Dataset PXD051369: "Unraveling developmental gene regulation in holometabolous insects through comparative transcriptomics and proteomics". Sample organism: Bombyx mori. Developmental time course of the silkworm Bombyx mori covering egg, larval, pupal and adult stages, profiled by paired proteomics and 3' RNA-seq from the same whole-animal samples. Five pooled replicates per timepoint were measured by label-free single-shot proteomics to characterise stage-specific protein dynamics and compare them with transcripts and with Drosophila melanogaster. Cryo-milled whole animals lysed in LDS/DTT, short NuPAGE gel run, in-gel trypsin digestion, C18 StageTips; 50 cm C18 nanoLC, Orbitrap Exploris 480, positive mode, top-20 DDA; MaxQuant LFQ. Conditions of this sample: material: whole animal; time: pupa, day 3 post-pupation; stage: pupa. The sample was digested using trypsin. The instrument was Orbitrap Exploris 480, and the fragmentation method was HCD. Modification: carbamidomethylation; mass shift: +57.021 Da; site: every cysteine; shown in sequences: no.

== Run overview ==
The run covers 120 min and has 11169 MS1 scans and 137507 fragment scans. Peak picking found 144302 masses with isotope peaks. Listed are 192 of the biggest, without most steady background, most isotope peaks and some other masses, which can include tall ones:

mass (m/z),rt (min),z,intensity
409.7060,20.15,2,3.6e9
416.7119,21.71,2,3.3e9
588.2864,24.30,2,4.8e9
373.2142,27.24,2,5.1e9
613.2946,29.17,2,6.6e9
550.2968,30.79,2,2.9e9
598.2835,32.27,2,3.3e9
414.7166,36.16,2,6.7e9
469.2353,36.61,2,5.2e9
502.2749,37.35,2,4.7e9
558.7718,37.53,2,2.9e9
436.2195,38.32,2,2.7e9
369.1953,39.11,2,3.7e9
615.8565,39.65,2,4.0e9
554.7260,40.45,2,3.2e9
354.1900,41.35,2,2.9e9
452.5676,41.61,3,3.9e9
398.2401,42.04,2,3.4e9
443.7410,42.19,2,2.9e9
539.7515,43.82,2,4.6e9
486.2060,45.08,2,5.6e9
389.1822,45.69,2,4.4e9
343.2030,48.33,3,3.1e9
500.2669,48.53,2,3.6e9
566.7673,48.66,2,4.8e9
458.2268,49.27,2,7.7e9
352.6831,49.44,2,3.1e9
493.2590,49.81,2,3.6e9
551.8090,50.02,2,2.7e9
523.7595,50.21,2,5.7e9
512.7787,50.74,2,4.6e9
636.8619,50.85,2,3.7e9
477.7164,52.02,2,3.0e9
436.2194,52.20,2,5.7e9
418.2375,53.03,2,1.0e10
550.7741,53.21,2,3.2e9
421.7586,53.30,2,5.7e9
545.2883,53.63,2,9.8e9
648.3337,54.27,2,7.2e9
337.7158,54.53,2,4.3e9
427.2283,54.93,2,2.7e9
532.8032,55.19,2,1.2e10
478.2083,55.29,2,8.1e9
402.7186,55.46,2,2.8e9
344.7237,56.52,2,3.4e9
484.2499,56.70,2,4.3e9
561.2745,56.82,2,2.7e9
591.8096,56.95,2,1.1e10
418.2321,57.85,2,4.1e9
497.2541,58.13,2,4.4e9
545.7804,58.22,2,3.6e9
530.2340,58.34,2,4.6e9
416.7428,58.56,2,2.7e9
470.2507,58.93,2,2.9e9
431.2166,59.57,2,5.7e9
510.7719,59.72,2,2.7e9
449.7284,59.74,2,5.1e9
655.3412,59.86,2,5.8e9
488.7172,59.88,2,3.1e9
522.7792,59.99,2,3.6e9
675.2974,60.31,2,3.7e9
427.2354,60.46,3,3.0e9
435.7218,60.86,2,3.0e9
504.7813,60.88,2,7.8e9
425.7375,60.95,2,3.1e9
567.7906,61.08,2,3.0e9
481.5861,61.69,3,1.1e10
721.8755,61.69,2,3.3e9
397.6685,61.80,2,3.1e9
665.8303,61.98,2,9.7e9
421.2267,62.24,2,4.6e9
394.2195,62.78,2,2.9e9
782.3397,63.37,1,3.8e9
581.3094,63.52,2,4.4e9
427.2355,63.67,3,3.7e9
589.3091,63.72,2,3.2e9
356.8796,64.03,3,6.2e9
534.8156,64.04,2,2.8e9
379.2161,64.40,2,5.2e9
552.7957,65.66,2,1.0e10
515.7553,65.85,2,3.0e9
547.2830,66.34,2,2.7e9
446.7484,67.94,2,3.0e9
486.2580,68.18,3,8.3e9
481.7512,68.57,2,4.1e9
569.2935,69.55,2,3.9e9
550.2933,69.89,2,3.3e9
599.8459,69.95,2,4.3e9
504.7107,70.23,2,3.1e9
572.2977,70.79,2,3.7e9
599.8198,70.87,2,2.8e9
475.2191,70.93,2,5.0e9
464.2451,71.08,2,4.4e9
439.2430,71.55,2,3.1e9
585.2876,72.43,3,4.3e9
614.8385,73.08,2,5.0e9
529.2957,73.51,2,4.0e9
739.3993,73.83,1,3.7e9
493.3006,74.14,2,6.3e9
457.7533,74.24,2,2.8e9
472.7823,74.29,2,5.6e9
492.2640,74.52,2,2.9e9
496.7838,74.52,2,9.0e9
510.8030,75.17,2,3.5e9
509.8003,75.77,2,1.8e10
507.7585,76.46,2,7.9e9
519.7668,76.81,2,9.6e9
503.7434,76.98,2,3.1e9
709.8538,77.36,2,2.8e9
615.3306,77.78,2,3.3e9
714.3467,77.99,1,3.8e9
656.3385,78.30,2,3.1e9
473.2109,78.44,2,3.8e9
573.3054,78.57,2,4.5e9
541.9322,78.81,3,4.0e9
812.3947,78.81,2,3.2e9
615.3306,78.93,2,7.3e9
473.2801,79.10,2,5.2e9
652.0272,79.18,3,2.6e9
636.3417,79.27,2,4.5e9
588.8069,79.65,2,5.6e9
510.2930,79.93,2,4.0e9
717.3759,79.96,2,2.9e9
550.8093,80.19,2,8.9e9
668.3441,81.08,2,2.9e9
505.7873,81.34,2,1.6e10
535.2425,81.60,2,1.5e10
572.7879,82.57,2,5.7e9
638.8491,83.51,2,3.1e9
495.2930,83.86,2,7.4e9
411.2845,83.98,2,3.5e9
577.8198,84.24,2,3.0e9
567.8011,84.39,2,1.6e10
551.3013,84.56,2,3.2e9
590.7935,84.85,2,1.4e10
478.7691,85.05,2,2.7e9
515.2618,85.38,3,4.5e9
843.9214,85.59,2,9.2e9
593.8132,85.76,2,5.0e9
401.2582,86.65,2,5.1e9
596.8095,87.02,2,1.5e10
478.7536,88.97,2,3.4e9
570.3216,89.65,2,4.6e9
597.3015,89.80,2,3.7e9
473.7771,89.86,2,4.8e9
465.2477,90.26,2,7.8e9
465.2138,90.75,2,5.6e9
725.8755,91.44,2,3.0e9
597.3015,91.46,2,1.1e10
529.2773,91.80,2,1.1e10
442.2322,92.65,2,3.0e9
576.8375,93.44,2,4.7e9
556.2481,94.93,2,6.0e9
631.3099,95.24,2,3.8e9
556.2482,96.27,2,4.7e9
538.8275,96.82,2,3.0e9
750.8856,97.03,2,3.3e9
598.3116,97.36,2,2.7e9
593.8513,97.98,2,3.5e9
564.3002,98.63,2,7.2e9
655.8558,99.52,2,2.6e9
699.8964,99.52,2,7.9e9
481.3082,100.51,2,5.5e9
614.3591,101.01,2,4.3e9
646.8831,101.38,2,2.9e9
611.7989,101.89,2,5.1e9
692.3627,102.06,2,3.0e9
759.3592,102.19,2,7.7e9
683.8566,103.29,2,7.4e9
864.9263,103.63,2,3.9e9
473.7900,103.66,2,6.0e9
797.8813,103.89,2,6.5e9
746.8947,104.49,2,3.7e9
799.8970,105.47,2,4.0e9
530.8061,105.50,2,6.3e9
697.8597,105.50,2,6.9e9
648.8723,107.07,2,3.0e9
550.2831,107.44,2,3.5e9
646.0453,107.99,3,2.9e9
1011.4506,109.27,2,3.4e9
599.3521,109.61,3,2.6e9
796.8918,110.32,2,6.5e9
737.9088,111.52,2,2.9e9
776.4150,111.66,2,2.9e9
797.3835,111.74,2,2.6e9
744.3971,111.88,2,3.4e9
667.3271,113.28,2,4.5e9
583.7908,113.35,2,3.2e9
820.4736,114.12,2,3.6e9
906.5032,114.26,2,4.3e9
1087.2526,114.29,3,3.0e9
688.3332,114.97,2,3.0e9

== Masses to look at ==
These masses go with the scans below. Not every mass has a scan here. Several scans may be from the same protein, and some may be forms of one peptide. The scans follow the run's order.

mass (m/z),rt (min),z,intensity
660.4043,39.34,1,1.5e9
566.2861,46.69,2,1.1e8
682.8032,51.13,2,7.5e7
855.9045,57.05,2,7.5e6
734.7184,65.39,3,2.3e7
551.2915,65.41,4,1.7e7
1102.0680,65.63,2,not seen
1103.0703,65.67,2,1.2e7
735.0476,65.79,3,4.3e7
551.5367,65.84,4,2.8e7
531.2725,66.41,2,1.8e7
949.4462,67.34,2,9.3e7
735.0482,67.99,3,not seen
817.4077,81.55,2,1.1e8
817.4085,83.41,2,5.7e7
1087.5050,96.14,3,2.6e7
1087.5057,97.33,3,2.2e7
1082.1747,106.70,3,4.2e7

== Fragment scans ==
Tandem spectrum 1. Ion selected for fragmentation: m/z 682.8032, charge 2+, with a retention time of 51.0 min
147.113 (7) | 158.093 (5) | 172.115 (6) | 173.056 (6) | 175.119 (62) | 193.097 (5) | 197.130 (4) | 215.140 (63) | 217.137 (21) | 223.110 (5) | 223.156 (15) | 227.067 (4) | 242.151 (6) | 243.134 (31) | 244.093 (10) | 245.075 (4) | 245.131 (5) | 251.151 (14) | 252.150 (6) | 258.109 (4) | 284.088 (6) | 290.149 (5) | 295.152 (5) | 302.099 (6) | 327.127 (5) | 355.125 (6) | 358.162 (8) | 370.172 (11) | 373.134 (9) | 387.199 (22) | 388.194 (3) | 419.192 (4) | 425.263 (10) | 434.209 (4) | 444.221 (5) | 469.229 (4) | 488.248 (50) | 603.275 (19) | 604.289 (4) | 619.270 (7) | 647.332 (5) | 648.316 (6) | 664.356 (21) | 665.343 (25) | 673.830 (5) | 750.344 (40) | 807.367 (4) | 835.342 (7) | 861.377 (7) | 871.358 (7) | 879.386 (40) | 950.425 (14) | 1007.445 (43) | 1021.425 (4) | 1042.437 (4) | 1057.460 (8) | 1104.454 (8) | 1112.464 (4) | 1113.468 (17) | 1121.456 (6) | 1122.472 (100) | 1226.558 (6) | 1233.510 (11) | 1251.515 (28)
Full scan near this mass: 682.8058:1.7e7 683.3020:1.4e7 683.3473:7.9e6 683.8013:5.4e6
Candidates:
#1 IEDGAEFDTPDR: almost certain, 99%
From: Farnesoic acid O-methyl transferase domain-containing protein (A0A8R2ALF6)
Fragment assignments: 175.119 -> y1, 290.149 -> y2, 387.199 -> y3, 488.248 -> y4, 603.275 -> y5, 750.344 -> y6, 879.386 -> y7, 950.425 -> y8, 1007.445 -> y9, 1122.472 -> y10, 1251.515 -> y11, 243.134 -> b2, 358.162 -> b3, 158.093 -> y1-NH3, 370.172 -> y3-NH3, 861.377 -> y7-H2O, 1104.454 -> y10-H2O, 1233.510 -> y11-H2O, 215.140 -> a2, 173.056 -> DG internal, 227.067 -> ED-H2O internal, 244.093 -> DGA internal, 245.075 -> ED internal, 258.109 -> GAE internal, 284.088 -> EDG-H2O internal, 302.099 -> EDG internal, 373.134 -> EDGA internal

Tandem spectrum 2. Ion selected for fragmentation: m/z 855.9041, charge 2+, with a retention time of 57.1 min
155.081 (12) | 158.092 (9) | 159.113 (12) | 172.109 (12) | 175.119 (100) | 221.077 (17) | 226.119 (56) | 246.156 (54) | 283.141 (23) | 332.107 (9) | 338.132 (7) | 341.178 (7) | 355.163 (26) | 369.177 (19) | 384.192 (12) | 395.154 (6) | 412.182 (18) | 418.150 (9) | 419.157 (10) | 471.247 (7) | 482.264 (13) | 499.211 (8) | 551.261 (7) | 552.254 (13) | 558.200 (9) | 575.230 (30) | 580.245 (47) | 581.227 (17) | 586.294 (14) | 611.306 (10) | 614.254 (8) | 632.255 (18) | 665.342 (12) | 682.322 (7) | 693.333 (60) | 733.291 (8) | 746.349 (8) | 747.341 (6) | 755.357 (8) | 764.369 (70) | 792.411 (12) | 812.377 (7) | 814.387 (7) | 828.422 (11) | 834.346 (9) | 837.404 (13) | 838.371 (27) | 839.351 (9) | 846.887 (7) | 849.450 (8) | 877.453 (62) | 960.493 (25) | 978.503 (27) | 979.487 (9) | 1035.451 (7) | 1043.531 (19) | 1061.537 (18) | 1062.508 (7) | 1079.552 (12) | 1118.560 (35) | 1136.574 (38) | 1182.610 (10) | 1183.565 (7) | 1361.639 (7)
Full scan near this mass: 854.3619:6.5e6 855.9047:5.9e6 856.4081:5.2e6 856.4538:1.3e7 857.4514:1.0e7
Candidates:
#1 AANDAHIALTTGPQESD: almost certain, 99%
From: Farnesoic acid O-methyl transferase domain-containing protein (A0A8R2ALF6)
Fragment assignments: 221.077 -> y2, 575.230 -> y5, 632.255 -> y6, 733.291 -> y7, 834.346 -> y8, 580.245 -> b6, 693.333 -> b7, 764.369 -> b8, 877.453 -> b9, 978.503 -> b10, 1079.552 -> b11, 1136.574 -> b12, 332.107 -> y3-H2O, 558.200 -> y5-NH3, 746.349 -> b8-H2O, 747.341 -> b8-NH3, 960.493 -> b10-H2O, 1061.537 -> b11-H2O, 1062.508 -> b11-NH3, 1118.560 -> b12-H2O, 552.254 -> a6, 665.342 -> a7, 846.887 -> precursor-H2O²⁺, 155.081 -> GP internal, 226.119 -> PQ internal, 283.141 -> GPQ internal, 355.163 -> PQE internal, 412.182 -> GPQE internal

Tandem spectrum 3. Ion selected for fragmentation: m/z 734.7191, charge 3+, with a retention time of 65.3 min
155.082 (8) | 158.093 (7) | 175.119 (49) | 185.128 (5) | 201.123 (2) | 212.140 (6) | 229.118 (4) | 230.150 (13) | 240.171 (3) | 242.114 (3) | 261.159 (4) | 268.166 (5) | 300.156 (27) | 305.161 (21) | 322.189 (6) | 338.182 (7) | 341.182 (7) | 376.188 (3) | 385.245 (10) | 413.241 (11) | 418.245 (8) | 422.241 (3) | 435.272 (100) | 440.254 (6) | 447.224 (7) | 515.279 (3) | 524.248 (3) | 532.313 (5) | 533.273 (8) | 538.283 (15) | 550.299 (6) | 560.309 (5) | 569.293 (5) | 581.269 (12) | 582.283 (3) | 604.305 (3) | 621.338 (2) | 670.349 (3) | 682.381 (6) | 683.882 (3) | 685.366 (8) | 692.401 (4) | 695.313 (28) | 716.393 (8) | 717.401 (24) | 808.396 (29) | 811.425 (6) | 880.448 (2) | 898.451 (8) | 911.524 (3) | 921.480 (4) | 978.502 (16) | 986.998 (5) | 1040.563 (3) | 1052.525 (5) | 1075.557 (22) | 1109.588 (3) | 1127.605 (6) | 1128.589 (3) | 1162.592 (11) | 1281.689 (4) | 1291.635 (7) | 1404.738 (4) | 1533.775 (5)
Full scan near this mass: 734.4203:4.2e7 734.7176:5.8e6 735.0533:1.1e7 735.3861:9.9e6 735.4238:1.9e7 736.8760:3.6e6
Candidates:
#1 TKPDKVEIESPGILNGGEYR: almost certain, 99%
From: Farnesoic acid O-methyl transferase domain-containing protein (A0A8R2ALF6)
Fragment assignments: 175.119 -> y1, 338.182 -> y2, 524.248 -> y4, 581.269 -> y5, 695.313 -> y6, 808.396 -> y7, 921.480 -> y8, 978.502 -> y9, 1075.557 -> y10, 538.283 -> y10²⁺, 1162.592 -> y11, 1291.635 -> y12, 1533.775 -> y14, 986.998 -> y18²⁺, 230.150 -> b2, 911.524 -> b8, 1040.563 -> b9, 1127.605 -> b10, 158.093 -> y1-NH3, 212.140 -> b2-H2O, 1109.588 -> b10-H2O, 155.082 -> PG internal, 201.123 -> VE-CO internal, 229.118 -> VE internal, 242.114 -> SPG internal, 268.166 -> PGI internal, 341.182 -> KPD internal, 440.254 -> PDKV internal, 569.293 -> PDKVE internal, 682.381 -> PDKVEI internal

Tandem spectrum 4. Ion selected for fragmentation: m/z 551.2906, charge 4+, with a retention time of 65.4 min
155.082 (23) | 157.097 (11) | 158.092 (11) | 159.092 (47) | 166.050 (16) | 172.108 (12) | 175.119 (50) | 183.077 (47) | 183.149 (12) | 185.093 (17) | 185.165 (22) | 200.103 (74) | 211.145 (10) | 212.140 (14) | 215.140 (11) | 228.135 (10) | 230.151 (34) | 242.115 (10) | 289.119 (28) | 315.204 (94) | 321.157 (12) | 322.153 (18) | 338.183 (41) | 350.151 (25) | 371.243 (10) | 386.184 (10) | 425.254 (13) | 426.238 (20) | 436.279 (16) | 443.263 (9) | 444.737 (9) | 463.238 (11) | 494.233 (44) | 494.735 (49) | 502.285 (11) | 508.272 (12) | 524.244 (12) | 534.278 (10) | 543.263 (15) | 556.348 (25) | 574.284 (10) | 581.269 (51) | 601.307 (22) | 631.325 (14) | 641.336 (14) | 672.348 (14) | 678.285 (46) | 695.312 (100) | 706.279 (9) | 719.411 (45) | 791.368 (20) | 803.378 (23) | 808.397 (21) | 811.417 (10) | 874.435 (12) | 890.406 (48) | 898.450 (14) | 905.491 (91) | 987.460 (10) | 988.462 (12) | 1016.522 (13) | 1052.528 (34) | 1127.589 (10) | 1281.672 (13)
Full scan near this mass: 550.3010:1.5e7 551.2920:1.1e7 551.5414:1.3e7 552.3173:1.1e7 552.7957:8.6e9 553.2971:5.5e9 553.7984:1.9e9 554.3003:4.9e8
Same neutral mass as scan 3, in a different charge state and at about the same time. Recurring here: scan 3's b2, b10, y1, y2, y4, y5, y6 and y7.
Candidates:
#1 TKPDKVEIESPGILNGGEYR: highly likely, 90%
From: Farnesoic acid O-methyl transferase domain-containing protein (A0A8R2ALF6)
Fragment assignments: 175.119 -> y1, 338.183 -> y2, 524.244 -> y4, 581.269 -> y5, 695.312 -> y6, 808.397 -> y7, 230.151 -> b2, 1127.589 -> b10, 1281.672 -> b12, 641.336 -> b12²⁺, 158.092 -> y1-NH3, 321.157 -> y2-NH3, 678.285 -> y6-NH3, 791.368 -> y7-NH3, 212.140 -> b2-H2O, 242.115 -> SPG internal

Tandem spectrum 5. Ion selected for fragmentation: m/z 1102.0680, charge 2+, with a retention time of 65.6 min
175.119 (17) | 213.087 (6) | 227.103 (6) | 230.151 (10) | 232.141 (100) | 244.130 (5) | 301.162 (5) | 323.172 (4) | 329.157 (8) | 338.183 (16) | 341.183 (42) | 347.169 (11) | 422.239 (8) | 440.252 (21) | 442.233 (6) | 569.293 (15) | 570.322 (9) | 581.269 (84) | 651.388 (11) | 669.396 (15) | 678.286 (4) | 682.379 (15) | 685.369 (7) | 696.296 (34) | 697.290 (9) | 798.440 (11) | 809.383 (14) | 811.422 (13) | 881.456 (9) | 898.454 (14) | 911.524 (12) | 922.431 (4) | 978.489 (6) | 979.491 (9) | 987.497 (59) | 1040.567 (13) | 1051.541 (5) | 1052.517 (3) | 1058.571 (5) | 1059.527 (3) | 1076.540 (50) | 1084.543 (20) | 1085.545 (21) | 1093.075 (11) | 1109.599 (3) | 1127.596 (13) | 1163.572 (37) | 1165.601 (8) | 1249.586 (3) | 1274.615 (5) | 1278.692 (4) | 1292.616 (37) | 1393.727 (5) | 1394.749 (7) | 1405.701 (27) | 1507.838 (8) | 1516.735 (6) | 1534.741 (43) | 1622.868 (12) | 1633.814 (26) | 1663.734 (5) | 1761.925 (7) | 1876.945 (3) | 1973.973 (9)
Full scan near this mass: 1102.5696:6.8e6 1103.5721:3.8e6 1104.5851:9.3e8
Against scan 3, this peptide measures about 0.99 Da heavier. Recurring here: scan 3's b2, b8, b9, b10, y1, y2 and y5. Moved by the same mass: that scan's y6 to 696.296, y7 to 809.383, y9 to 979.491, y10 to 1076.540, y11 to 1163.572.
Candidates:
#1 TKPDKVEIESPGILN[+0.9840]GGEYR: almost certain, 99%
From: Farnesoic acid O-methyl transferase domain-containing protein (A0A8R2ALF6)
Fragment assignments: 175.119 -> y1, 338.183 -> y2, 581.269 -> y5, 696.296 -> y6, 809.383 -> y7, 979.491 -> y9, 1076.540 -> y10, 1163.572 -> y11, 1292.616 -> y12, 1405.701 -> y13, 1534.741 -> y14, 1633.814 -> y15, 881.456 -> y16²⁺, 1876.945 -> y17, 1973.973 -> y18, 987.497 -> y18²⁺, 1051.541 -> y19²⁺, 230.151 -> b2, 442.233 -> b4, 570.322 -> b5, 669.396 -> b6, 798.440 -> b7, 911.524 -> b8, 1040.567 -> b9, 1127.596 -> b10, 1394.749 -> b13, 1507.838 -> b14, 1622.868 -> b15, 678.286 -> y6-H2O, 1274.615 -> y12-H2O, 1516.735 -> y14-H2O, 978.489 -> y18-H2O²⁺, 651.388 -> b6-H2O, 213.087 -> PD internal, 244.130 -> DK internal, 341.183 -> KPD internal, 440.252 -> PDKV internal, 569.293 -> PDKVE internal, 682.379 -> PDKVEI internal

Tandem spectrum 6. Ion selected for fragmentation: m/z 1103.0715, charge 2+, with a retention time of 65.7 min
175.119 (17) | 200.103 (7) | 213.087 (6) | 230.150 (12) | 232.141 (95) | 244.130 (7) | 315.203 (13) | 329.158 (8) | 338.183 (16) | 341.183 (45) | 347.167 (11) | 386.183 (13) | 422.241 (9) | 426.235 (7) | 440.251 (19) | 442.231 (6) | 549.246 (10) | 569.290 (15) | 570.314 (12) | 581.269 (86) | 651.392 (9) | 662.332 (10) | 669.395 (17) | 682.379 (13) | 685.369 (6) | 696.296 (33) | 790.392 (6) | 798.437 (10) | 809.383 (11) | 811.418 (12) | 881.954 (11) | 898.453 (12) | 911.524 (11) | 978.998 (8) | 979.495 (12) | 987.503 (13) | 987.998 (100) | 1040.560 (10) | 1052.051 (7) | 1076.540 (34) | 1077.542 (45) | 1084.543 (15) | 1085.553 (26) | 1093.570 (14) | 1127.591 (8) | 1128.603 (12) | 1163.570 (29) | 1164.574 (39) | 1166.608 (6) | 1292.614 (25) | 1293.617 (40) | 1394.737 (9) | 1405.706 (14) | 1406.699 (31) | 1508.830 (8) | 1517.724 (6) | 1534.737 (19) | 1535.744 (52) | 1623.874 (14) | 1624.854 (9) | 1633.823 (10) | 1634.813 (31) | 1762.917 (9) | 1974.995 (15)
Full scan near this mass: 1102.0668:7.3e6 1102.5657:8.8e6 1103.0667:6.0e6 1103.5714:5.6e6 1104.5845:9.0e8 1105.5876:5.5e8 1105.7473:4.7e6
Candidates:
#1 TKPDKVEIESPGILN[+0.9840]GGEYR at M+2: highly likely, 90%
From: Farnesoic acid O-methyl transferase domain-containing protein (A0A8R2ALF6)
Fragment assignments: 175.119 -> y1, 338.183 -> y2, 581.269 -> y5, 696.296 -> y6, 809.383 -> y7, 979.495 -> y9, 1076.540 -> y10, 1163.570 -> y11, 1292.614 -> y12, 1405.706 -> y13, 1534.737 -> y14, 1633.823 -> y15, 987.503 -> y18²⁺, 230.150 -> b2, 442.231 -> b4, 669.395 -> b6, 798.437 -> b7, 911.524 -> b8, 1040.560 -> b9, 1127.591 -> b10, 1394.737 -> b13, 1517.724 -> y14-NH3, 978.998 -> y18-NH3²⁺, 651.392 -> b6-H2O, 1093.570 -> precursor-NH3²⁺, 341.183 -> KPD internal, 440.251 -> PDKV internal, 569.290 -> PDKVE internal, 682.379 -> PDKVEI internal, 987.998 -> y18²⁺ M+1, 1077.542 -> y10 M+1, 1128.603 -> b10 M+1, 1164.574 -> y11 M+1, 1293.617 -> y12 M+1, 1406.699 -> y13 M+1, 1535.744 -> y14 M+1, 1634.813 -> y15 M+1

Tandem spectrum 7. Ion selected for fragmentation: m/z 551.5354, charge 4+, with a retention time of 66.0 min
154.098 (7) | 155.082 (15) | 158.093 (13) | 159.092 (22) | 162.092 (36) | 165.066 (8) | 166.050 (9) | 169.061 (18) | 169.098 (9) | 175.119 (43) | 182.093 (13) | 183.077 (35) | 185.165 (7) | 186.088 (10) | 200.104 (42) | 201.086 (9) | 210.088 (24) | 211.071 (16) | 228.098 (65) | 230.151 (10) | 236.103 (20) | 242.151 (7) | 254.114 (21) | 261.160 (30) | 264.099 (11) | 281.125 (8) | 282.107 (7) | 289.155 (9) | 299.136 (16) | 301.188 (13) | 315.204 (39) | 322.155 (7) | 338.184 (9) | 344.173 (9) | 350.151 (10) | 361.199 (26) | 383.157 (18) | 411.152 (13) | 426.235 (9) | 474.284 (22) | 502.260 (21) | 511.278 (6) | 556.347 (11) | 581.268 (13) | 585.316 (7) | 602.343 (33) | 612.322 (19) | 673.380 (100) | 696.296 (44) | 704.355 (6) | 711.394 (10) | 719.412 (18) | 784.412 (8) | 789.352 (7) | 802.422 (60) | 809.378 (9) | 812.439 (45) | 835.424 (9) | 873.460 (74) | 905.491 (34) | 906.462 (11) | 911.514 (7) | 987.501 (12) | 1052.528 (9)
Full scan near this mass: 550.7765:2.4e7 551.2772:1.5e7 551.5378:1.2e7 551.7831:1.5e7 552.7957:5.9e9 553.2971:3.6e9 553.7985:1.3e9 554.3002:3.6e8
The same neutral mass as scan 5, at another charge and at about the same time. Shared peaks include scan 5's b2, b8, y1, y2, y5, y6, y7 and y18²⁺.
Candidates:
#1 TKPDKVEIESPGILN[+0.9840]GGEYR: highly likely, 85%
#2 other: less likely, 15%
From: Farnesoic acid O-methyl transferase domain-containing protein (A0A8R2ALF6)
Fragment assignments: 175.119 -> y1, 338.184 -> y2, 581.268 -> y5, 696.296 -> y6, 809.378 -> y7, 987.501 -> y18²⁺, 230.151 -> b2, 911.514 -> b8, 158.093 -> y1-NH3, 254.114 -> y4-NH3²⁺

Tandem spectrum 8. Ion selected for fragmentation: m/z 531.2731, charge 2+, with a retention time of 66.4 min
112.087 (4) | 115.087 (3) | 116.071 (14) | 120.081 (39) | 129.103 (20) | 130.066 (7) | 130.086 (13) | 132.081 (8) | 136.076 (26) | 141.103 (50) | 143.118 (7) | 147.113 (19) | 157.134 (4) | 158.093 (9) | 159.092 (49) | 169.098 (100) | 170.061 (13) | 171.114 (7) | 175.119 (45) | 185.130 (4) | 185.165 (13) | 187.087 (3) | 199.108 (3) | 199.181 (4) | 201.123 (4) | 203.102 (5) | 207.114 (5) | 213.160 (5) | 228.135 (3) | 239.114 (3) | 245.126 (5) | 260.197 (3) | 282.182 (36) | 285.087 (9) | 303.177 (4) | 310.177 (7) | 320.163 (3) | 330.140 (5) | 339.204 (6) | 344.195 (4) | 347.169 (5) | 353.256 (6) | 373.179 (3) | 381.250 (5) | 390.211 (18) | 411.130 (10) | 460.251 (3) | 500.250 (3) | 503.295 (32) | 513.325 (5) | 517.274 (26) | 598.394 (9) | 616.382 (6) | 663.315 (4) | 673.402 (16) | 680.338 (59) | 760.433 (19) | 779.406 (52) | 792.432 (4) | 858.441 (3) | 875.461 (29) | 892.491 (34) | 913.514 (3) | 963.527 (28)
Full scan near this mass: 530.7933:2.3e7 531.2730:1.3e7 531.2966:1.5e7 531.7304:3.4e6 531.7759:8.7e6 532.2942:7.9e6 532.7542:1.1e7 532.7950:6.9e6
Candidates:
#1 WDSGIISAGR: almost certain, 99%
From: Farnesoic acid O-methyl transferase domain-containing protein (A0A8R2ALF6)
Fragment assignments: 175.119 -> y1, 303.177 -> y3, 390.211 -> y4, 503.295 -> y5, 616.382 -> y6, 673.402 -> y7, 760.433 -> y8, 875.461 -> y9, 158.093 -> y1-NH3, 858.441 -> y9-NH3, 112.087 -> imm R-NH3, 159.092 -> imm W

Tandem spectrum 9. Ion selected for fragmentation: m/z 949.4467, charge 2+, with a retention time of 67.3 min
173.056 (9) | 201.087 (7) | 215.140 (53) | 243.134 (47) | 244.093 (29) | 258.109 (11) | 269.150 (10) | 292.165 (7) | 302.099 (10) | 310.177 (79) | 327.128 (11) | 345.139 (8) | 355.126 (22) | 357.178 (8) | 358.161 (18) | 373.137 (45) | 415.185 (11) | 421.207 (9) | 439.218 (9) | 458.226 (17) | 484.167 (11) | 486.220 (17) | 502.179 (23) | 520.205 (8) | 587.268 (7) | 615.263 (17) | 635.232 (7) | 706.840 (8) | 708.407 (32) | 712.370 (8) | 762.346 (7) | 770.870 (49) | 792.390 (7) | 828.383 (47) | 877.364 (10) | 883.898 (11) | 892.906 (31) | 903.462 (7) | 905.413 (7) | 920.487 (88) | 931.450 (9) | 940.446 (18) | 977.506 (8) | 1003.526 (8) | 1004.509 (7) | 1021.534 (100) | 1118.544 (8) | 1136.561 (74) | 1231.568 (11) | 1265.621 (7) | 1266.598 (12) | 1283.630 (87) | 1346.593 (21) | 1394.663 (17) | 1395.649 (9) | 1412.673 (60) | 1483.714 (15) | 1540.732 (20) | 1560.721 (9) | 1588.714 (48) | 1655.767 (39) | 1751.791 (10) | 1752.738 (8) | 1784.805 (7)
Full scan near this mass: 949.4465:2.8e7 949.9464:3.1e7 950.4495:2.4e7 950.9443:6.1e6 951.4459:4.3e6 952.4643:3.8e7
Compared with scan 1, this peptide measures about 533.29 Da heavier. The peaks in common include scan 1's b2 and b3. Shifted by that mass: that scan's y1 to 708.407 (y5 here), y3 to 920.487 (y7 here), y4 to 1021.534 (y8 here), y5 to 1136.561 (y9 here), y6 to 1283.630 (y10 here).
Candidates:
#1 IEDGAEFDTPDRLEYK: almost certain, 99%
From: Farnesoic acid O-methyl transferase domain-containing protein (A0A8R2ALF6)
Fragment assignments: 310.177 -> y2, 439.218 -> y3, 708.407 -> y5, 920.487 -> y7, 1021.534 -> y8, 1136.561 -> y9, 1283.630 -> y10, 1412.673 -> y11, 706.840 -> y11²⁺, 1483.714 -> y12, 1540.732 -> y13, 770.870 -> y13²⁺, 1655.767 -> y14, 828.383 -> y14²⁺, 1784.805 -> y15, 892.906 -> y15²⁺, 243.134 -> b2, 358.161 -> b3, 415.185 -> b4, 486.220 -> b5, 615.263 -> b6, 877.364 -> b8, 1346.593 -> b12, 1588.714 -> b14, 1751.791 -> b15, 292.165 -> y2-H2O, 421.207 -> y3-H2O, 903.462 -> y7-NH3, 1003.526 -> y8-H2O, 1004.509 -> y8-NH3, 1118.544 -> y9-H2O, 1265.621 -> y10-H2O, 1266.598 -> y10-NH3, 1394.663 -> y11-H2O, 1395.649 -> y11-NH3, 883.898 -> y15-H2O²⁺, 215.140 -> a2, 458.226 -> a5, 587.268 -> a6, 1560.721 -> a14, 940.446 -> precursor-H2O²⁺, 173.056 -> DG internal, 201.087 -> AE internal, 244.093 -> DGA internal, 258.109 -> GAE internal, 302.099 -> EDG internal, 373.137 -> EDGA internal

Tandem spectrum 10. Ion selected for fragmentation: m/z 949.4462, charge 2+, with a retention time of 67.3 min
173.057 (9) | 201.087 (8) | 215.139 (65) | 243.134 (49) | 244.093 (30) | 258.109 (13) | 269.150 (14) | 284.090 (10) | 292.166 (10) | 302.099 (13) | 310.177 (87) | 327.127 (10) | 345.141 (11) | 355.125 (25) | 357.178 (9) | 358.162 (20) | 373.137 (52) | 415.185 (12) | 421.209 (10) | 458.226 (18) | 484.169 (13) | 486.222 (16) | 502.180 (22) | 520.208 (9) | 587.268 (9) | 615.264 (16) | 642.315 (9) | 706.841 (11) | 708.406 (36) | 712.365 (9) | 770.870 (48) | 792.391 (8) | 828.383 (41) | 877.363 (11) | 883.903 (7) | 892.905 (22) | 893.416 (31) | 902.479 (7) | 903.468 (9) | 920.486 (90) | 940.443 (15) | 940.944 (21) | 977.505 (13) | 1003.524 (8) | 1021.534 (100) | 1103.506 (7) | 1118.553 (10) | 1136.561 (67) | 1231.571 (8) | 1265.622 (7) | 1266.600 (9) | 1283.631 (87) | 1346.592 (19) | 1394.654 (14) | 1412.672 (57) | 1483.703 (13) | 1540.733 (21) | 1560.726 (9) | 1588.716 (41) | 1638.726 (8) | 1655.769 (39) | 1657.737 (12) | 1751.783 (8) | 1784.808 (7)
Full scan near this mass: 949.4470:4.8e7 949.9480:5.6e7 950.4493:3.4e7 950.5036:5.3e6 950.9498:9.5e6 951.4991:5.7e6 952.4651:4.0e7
Same precursor as scan 9 and at about the same time. Shared peaks include that scan's y11²⁺, y12, y13, y13²⁺, y14, y14²⁺, y15 and y15²⁺.
Candidates:
#1 IEDGAEFDTPDRLEYK: almost certain, 99%
From: Farnesoic acid O-methyl transferase domain-containing protein (A0A8R2ALF6)
Fragment assignments: 310.177 -> y2, 708.406 -> y5, 920.486 -> y7, 1021.534 -> y8, 1136.561 -> y9, 1283.631 -> y10, 642.315 -> y10²⁺, 1412.672 -> y11, 706.841 -> y11²⁺, 1483.703 -> y12, 1540.733 -> y13, 770.870 -> y13²⁺, 1655.769 -> y14, 828.383 -> y14²⁺, 1784.808 -> y15, 892.905 -> y15²⁺, 243.134 -> b2, 358.162 -> b3, 415.185 -> b4, 486.222 -> b5, 615.264 -> b6, 877.363 -> b8, 1346.592 -> b12, 1588.716 -> b14, 1751.783 -> b15, 292.166 -> y2-H2O, 421.209 -> y3-H2O, 902.479 -> y7-H2O, 903.468 -> y7-NH3, 1003.524 -> y8-H2O, 1118.553 -> y9-H2O, 1265.622 -> y10-H2O, 1266.600 -> y10-NH3, 1394.654 -> y11-H2O, 1638.726 -> y14-NH3, 883.903 -> y15-H2O²⁺, 215.139 -> a2, 458.226 -> a5, 587.268 -> a6, 1560.726 -> a14, 940.443 -> precursor-H2O²⁺, 173.057 -> DG internal, 201.087 -> AE internal, 244.093 -> DGA internal, 258.109 -> GAE internal, 284.090 -> EDG-H2O internal, 302.099 -> EDG internal, 373.137 -> EDGA internal, 940.944 -> precursor-H2O²⁺ M+1

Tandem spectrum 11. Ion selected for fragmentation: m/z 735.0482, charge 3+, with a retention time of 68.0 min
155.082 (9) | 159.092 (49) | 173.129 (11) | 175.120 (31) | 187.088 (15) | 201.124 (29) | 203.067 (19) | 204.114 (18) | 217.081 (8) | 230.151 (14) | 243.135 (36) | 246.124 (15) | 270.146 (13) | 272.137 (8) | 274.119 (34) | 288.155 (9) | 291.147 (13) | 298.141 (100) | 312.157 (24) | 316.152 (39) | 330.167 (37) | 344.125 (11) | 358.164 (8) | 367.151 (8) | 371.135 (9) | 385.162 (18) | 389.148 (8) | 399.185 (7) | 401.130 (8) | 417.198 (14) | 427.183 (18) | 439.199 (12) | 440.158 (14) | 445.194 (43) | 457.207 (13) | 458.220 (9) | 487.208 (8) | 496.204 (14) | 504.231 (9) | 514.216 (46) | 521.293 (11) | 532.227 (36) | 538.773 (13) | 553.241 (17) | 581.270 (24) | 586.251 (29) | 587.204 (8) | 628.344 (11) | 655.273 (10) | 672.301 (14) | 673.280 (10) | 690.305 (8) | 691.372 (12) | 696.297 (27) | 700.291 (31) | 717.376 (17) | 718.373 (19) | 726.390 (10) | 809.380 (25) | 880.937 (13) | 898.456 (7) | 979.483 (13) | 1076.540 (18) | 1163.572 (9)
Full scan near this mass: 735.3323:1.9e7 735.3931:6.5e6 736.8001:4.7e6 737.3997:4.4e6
The same neutral mass as scan 5, in a different charge state, but 2 min later. Shared peaks include that scan's b2, y1, y5, y6, y7, y9, y10 and y11.
Candidates:
#1 TKPDKVEIESPGILN[+0.9840]GGEYR: highly likely, 90%
From: Farnesoic acid O-methyl transferase domain-containing protein (A0A8R2ALF6)
Fragment assignments: 175.120 -> y1, 581.270 -> y5, 696.297 -> y6, 809.380 -> y7, 979.483 -> y9, 1076.540 -> y10, 538.773 -> y10²⁺, 1163.572 -> y11, 230.151 -> b2

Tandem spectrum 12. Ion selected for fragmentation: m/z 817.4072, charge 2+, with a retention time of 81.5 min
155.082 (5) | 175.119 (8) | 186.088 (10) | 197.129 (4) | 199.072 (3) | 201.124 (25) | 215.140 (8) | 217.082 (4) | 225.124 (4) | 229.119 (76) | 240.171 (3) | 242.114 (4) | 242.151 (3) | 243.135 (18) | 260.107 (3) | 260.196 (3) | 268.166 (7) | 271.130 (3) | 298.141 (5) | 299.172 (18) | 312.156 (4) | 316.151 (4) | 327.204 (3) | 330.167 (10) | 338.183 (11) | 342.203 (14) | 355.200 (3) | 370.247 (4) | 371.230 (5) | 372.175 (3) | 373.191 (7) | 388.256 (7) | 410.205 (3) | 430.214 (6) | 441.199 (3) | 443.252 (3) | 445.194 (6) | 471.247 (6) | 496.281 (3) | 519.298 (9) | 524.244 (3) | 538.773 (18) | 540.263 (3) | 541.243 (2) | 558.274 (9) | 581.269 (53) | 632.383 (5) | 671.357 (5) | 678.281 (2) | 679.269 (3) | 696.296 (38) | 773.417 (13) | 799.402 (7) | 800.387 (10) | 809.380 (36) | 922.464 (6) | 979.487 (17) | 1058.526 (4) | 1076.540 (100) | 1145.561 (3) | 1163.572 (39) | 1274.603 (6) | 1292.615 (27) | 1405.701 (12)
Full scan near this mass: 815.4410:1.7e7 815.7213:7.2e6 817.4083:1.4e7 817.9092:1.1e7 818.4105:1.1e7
Compared with scan 7, the neutral mass is about 569.31 Da lighter. Recurring here: that scan's y1, y2, y5, y6 and y7. Shifted by that mass: that scan's b8 to 342.203 (b3 here).
Candidates:
#1 VEIESPGILN[+0.9840]GGEYR: almost certain, 99%
From: Farnesoic acid O-methyl transferase domain-containing protein (A0A8R2ALF6)
Fragment assignments: 175.119 -> y1, 338.183 -> y2, 524.244 -> y4, 581.269 -> y5, 696.296 -> y6, 809.380 -> y7, 922.464 -> y8, 979.487 -> y9, 1076.540 -> y10, 538.773 -> y10²⁺, 1163.572 -> y11, 1292.615 -> y12, 1405.701 -> y13, 229.119 -> b2, 342.203 -> b3, 471.247 -> b4, 558.274 -> b5, 678.281 -> y6-H2O, 679.269 -> y6-NH3, 1058.526 -> y10-H2O, 1145.561 -> y11-H2O, 1274.603 -> y12-H2O, 540.263 -> b5-H2O, 201.124 -> a2, 443.252 -> a4, 155.082 -> PG internal, 199.072 -> ES-H2O internal, 215.140 -> EI-CO internal, 217.082 -> ES internal, 225.124 -> EI-H2O internal, 242.114 -> SPG internal, 243.135 -> EI internal, 268.166 -> PGI internal, 312.156 -> IES-H2O internal, 330.167 -> IES internal, 355.200 -> SPGI internal, 372.175 -> EIE internal, 496.281 -> PGILN[+0.9840] internal

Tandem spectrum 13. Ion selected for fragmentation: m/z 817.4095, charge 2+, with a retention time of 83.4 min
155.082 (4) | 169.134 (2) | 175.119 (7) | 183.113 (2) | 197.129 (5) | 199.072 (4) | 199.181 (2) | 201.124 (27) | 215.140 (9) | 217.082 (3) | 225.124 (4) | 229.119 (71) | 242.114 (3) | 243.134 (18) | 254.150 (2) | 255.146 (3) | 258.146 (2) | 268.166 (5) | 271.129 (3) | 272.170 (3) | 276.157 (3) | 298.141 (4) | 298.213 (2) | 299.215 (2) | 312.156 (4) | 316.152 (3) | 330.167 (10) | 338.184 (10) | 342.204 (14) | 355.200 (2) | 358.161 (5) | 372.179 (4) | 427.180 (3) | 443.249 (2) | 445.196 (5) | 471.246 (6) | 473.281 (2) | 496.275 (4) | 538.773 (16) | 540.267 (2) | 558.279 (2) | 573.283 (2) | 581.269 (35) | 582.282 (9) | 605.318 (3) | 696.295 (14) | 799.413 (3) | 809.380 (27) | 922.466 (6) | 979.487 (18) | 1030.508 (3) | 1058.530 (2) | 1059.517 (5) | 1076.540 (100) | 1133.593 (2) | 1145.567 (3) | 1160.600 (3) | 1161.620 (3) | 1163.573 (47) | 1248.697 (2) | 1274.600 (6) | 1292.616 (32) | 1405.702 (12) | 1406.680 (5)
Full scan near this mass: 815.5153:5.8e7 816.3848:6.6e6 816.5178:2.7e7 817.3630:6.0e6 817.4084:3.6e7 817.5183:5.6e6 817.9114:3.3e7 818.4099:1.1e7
The same precursor as scan 12, but 2 min later. Recurring here: that scan's y7, y8, y9, y10, y10²⁺, y11, y12 and y13.
Candidates:
#1 VEIESPGILN[+0.9840]GGEYR: almost certain, 99%
From: Farnesoic acid O-methyl transferase domain-containing protein (A0A8R2ALF6)
Fragment assignments: 175.119 -> y1, 338.184 -> y2, 581.269 -> y5, 696.295 -> y6, 809.380 -> y7, 922.466 -> y8, 979.487 -> y9, 1076.540 -> y10, 538.773 -> y10²⁺, 1163.573 -> y11, 1292.616 -> y12, 1405.702 -> y13, 229.119 -> b2, 342.204 -> b3, 471.246 -> b4, 558.279 -> b5, 1058.530 -> y10-H2O, 1059.517 -> y10-NH3, 1145.567 -> y11-H2O, 573.283 -> y11-H2O²⁺, 1274.600 -> y12-H2O, 540.267 -> b5-H2O, 201.124 -> a2, 443.249 -> a4, 155.082 -> PG internal, 199.072 -> ES-H2O internal, 215.140 -> EI-CO internal, 217.082 -> ES internal, 225.124 -> EI-H2O internal, 242.114 -> SPG internal, 243.134 -> EI internal, 268.166 -> PGI internal, 312.156 -> IES-H2O internal, 330.167 -> IES internal, 355.200 -> SPGI internal, 372.179 -> EIE internal, 496.275 -> PGILN[+0.9840] internal

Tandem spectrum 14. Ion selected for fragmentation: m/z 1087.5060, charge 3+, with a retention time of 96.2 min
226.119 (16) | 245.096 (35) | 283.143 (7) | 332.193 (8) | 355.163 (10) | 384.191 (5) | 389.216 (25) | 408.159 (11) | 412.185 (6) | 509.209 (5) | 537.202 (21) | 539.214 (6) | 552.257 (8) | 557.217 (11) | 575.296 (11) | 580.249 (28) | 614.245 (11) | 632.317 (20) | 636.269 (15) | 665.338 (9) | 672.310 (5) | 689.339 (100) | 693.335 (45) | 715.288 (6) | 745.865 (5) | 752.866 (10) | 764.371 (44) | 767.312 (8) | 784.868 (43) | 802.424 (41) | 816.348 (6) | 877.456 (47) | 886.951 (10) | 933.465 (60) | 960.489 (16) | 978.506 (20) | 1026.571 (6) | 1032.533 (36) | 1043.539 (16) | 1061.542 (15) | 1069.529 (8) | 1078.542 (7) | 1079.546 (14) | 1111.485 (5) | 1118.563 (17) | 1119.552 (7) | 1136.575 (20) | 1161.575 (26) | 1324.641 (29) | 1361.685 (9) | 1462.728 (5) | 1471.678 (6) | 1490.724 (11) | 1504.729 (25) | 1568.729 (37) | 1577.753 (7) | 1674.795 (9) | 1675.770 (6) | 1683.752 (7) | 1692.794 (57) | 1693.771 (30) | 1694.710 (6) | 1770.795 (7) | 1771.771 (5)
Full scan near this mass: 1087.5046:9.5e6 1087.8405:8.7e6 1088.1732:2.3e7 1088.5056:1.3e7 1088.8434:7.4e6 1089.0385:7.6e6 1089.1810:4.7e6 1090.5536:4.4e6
Against scan 2, the neutral mass is about 1549.70 Da heavier. Recurring here: scan 2's b6, b7, b8, b9, b10, b11 and b12. Shifted by that mass: that scan's y2 to 1770.795 (y16 here).
Candidates:
#1 AANDAHIALTTGPQESDPM[+15.9949]YEVMIGGWGNAK: almost certain, 99%
From: Farnesoic acid O-methyl transferase domain-containing protein (A0A8R2ALF6)
Fragment assignments: 332.193 -> y3, 389.216 -> y4, 575.296 -> y5, 632.317 -> y6, 689.339 -> y7, 802.424 -> y8, 933.465 -> y9, 1032.533 -> y10, 1161.575 -> y11, 1324.641 -> y12, 1471.678 -> y13, 1568.729 -> y14, 784.868 -> y14²⁺, 1683.752 -> y15, 1770.795 -> y16, 580.249 -> b6, 693.335 -> b7, 764.371 -> b8, 877.456 -> b9, 978.506 -> b10, 1079.546 -> b11, 1136.575 -> b12, 1361.685 -> b14, 1490.724 -> b15, 745.865 -> b15²⁺, 1577.753 -> b16, 1692.794 -> b17, 672.310 -> y7-NH3, 1504.729 -> y14-CH4SO, 752.866 -> y14-CH4SO²⁺, 960.489 -> b10-H2O, 1061.542 -> b11-H2O, 1118.563 -> b12-H2O, 1119.552 -> b12-NH3, 1675.770 -> b17-NH3, 552.257 -> a6, 665.338 -> a7, 1462.728 -> a15, 226.119 -> PQ internal, 245.096 -> PM[+15.9949] internal, 283.143 -> GPQ internal, 355.163 -> PQE internal, 384.191 -> TGPQ internal, 408.159 -> PM[+15.9949]Y internal, 412.185 -> GPQE internal, 537.202 -> PM[+15.9949]YE internal, 636.269 -> PM[+15.9949]YEV internal, 767.312 -> PM[+15.9949]YEVM internal

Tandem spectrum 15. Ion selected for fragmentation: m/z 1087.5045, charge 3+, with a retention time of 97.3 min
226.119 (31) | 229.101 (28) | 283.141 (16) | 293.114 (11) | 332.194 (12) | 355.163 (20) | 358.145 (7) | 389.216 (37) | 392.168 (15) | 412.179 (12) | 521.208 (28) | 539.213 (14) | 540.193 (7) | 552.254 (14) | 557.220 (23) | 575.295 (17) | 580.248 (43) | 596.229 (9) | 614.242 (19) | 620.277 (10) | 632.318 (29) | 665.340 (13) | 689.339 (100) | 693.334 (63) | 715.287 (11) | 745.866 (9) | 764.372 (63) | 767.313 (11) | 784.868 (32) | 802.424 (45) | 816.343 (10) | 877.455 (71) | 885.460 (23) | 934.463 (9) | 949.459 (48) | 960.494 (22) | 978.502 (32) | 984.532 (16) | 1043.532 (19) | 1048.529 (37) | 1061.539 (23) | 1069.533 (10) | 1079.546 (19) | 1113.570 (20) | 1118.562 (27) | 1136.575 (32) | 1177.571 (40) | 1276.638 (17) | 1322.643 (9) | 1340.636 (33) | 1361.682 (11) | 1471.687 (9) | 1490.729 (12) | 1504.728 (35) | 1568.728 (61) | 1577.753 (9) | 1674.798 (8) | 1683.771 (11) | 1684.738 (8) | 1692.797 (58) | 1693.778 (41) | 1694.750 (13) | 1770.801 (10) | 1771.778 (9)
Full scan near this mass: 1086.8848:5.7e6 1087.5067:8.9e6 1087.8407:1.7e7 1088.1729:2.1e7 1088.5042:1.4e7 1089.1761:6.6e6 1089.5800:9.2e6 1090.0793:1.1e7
Same precursor as scan 14. A modification may sit on another residue here, which would move the fragments between the two sites. Shared peaks include that scan's y6, y7, y8, y13, y14, y14²⁺, y15 and y16.
Candidates:
#1 AANDAHIALTTGPQESDPMYEVM[+15.9949]IGGWGNAK: almost certain, 99%
From: Farnesoic acid O-methyl transferase domain-containing protein (A0A8R2ALF6)
Fragment assignments: 332.194 -> y3, 389.216 -> y4, 575.295 -> y5, 632.318 -> y6, 689.339 -> y7, 802.424 -> y8, 949.459 -> y9, 1048.529 -> y10, 1177.571 -> y11, 1340.636 -> y12, 1471.687 -> y13, 1568.728 -> y14, 784.868 -> y14²⁺, 1683.771 -> y15, 1770.801 -> y16, 580.248 -> b6, 693.334 -> b7, 764.372 -> b8, 877.455 -> b9, 978.502 -> b10, 1079.546 -> b11, 1136.575 -> b12, 1361.682 -> b14, 1490.729 -> b15, 745.866 -> b15²⁺, 1577.753 -> b16, 1692.797 -> b17, 885.460 -> y9-CH4SO, 984.532 -> y10-CH4SO, 1113.570 -> y11-CH4SO, 1276.638 -> y12-CH4SO, 1504.728 -> y14-CH4SO, 960.494 -> b10-H2O, 1061.539 -> b11-H2O, 1118.562 -> b12-H2O, 552.254 -> a6, 665.340 -> a7, 226.119 -> PQ internal, 229.101 -> PM internal, 283.141 -> GPQ internal, 293.114 -> YE internal, 355.163 -> PQE internal, 392.168 -> PMY internal, 521.208 -> PMYE internal, 557.220 -> PQESD internal, 620.277 -> PMYEV internal, 767.313 -> PMYEVM[+15.9949] internal

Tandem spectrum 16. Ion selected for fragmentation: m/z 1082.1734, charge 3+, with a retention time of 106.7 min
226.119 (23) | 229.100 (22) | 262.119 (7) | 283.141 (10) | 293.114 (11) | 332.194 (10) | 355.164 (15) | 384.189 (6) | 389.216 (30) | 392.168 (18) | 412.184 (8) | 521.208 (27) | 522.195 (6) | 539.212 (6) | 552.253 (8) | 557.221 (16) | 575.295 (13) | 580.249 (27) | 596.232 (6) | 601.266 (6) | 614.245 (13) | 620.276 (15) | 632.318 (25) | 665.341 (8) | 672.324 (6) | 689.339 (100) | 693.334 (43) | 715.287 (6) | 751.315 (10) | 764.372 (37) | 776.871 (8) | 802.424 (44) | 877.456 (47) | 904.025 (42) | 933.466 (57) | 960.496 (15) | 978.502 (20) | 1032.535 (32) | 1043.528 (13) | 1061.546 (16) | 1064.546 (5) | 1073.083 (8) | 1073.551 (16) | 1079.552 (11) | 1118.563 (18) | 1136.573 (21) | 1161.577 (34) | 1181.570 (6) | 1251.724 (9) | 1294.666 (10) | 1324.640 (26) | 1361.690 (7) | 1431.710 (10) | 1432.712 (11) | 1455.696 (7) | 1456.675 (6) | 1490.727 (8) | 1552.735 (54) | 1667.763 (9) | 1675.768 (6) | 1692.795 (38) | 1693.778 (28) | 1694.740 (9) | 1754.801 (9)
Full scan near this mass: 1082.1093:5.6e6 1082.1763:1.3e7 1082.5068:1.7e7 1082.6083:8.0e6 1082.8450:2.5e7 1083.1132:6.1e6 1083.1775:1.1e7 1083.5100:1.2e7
Against scan 15, this peptide measures about 15.99 Da lighter. Recurring here: that scan's b15, b17, y3, y4, y5, y6, y7 and y8. Shifted by that mass: scan 15's y9 to 933.466, y10 to 1032.535, y11 to 1161.577, y12 to 1324.640, y14 to 1552.735.
Candidates:
#1 AANDAHIALTTGPQESDPMYEVMIGGWGNAK: almost certain, 99%
From: Farnesoic acid O-methyl transferase domain-containing protein (A0A8R2ALF6)
Fragment assignments: 332.194 -> y3, 389.216 -> y4, 575.295 -> y5, 632.318 -> y6, 689.339 -> y7, 802.424 -> y8, 933.466 -> y9, 1032.535 -> y10, 1161.577 -> y11, 1324.640 -> y12, 1552.735 -> y14, 776.871 -> y14²⁺, 1667.763 -> y15, 1754.801 -> y16, 580.249 -> b6, 693.334 -> b7, 764.372 -> b8, 877.456 -> b9, 978.502 -> b10, 1079.552 -> b11, 1136.573 -> b12, 1361.690 -> b14, 1490.727 -> b15, 1692.795 -> b17, 960.496 -> b10-H2O, 1061.546 -> b11-H2O, 1118.563 -> b12-H2O, 1675.768 -> b17-NH3, 552.253 -> a6, 665.341 -> a7, 226.119 -> PQ internal, 229.100 -> PM internal, 283.141 -> GPQ internal, 293.114 -> YE internal, 355.164 -> PQE internal, 384.189 -> TGPQ internal, 392.168 -> PMY internal, 412.184 -> GPQE internal, 521.208 -> PMYE internal, 557.221 -> PQESD internal, 620.276 -> PMYEV internal, 751.315 -> PMYEVM internal

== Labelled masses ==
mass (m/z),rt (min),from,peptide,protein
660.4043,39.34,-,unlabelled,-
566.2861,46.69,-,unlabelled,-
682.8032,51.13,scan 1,IEDGAEFDTPDR,Farnesoic acid O-methyl transferase domain-containing protein (A0A8R2ALF6)
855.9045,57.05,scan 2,AANDAHIALTTGPQESD,Farnesoic acid O-methyl transferase domain-containing protein (A0A8R2ALF6)
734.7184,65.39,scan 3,TKPDKVEIESPGILNGGEYR,Farnesoic acid O-methyl transferase domain-containing protein (A0A8R2ALF6)
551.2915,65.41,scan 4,TKPDKVEIESPGILNGGEYR,Farnesoic acid O-methyl transferase domain-containing protein (A0A8R2ALF6)
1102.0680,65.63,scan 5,TKPDKVEIESPGILN[+0.9840]GGEYR,Farnesoic acid O-methyl transferase domain-containing protein (A0A8R2ALF6)
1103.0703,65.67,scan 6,TKPDKVEIESPGILN[+0.9840]GGEYR at M+2,Farnesoic acid O-methyl transferase domain-containing protein (A0A8R2ALF6)
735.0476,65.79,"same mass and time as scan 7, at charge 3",TKPDKVEIESPGILN[+0.9840]GGEYR,Farnesoic acid O-methyl transferase domain-containing protein (A0A8R2ALF6)
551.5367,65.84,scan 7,TKPDKVEIESPGILN[+0.9840]GGEYR,Farnesoic acid O-methyl transferase domain-containing protein (A0A8R2ALF6)
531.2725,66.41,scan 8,WDSGIISAGR,Farnesoic acid O-methyl transferase domain-containing protein (A0A8R2ALF6)
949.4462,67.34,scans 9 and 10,IEDGAEFDTPDRLEYK,Farnesoic acid O-methyl transferase domain-containing protein (A0A8R2ALF6)
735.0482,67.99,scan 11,TKPDKVEIESPGILN[+0.9840]GGEYR,Farnesoic acid O-methyl transferase domain-containing protein (A0A8R2ALF6)
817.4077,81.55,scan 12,VEIESPGILN[+0.9840]GGEYR,Farnesoic acid O-methyl transferase domain-containing protein (A0A8R2ALF6)
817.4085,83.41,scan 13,VEIESPGILN[+0.9840]GGEYR,Farnesoic acid O-methyl transferase domain-containing protein (A0A8R2ALF6)
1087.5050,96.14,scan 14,AANDAHIALTTGPQESDPM[+15.9949]YEVMIGGWGNAK,Farnesoic acid O-methyl transferase domain-containing protein (A0A8R2ALF6)
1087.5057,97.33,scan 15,AANDAHIALTTGPQESDPMYEVM[+15.9949]IGGWGNAK,Farnesoic acid O-methyl transferase domain-containing protein (A0A8R2ALF6)
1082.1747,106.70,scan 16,AANDAHIALTTGPQESDPMYEVMIGGWGNAK,Farnesoic acid O-methyl transferase domain-containing protein (A0A8R2ALF6)

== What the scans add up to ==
- Scans 1, 2, 3, 4, 5, 6, 7, 8, 9, 10, 11, 12, 13, 14, 15 and 16: 7 peptides of Farnesoic acid O-methyl transferase domain-containing protein (A0A8R2ALF6). These scans cover residues 31-61, 69-88, 94-103 and 138-153 of its 458 residues.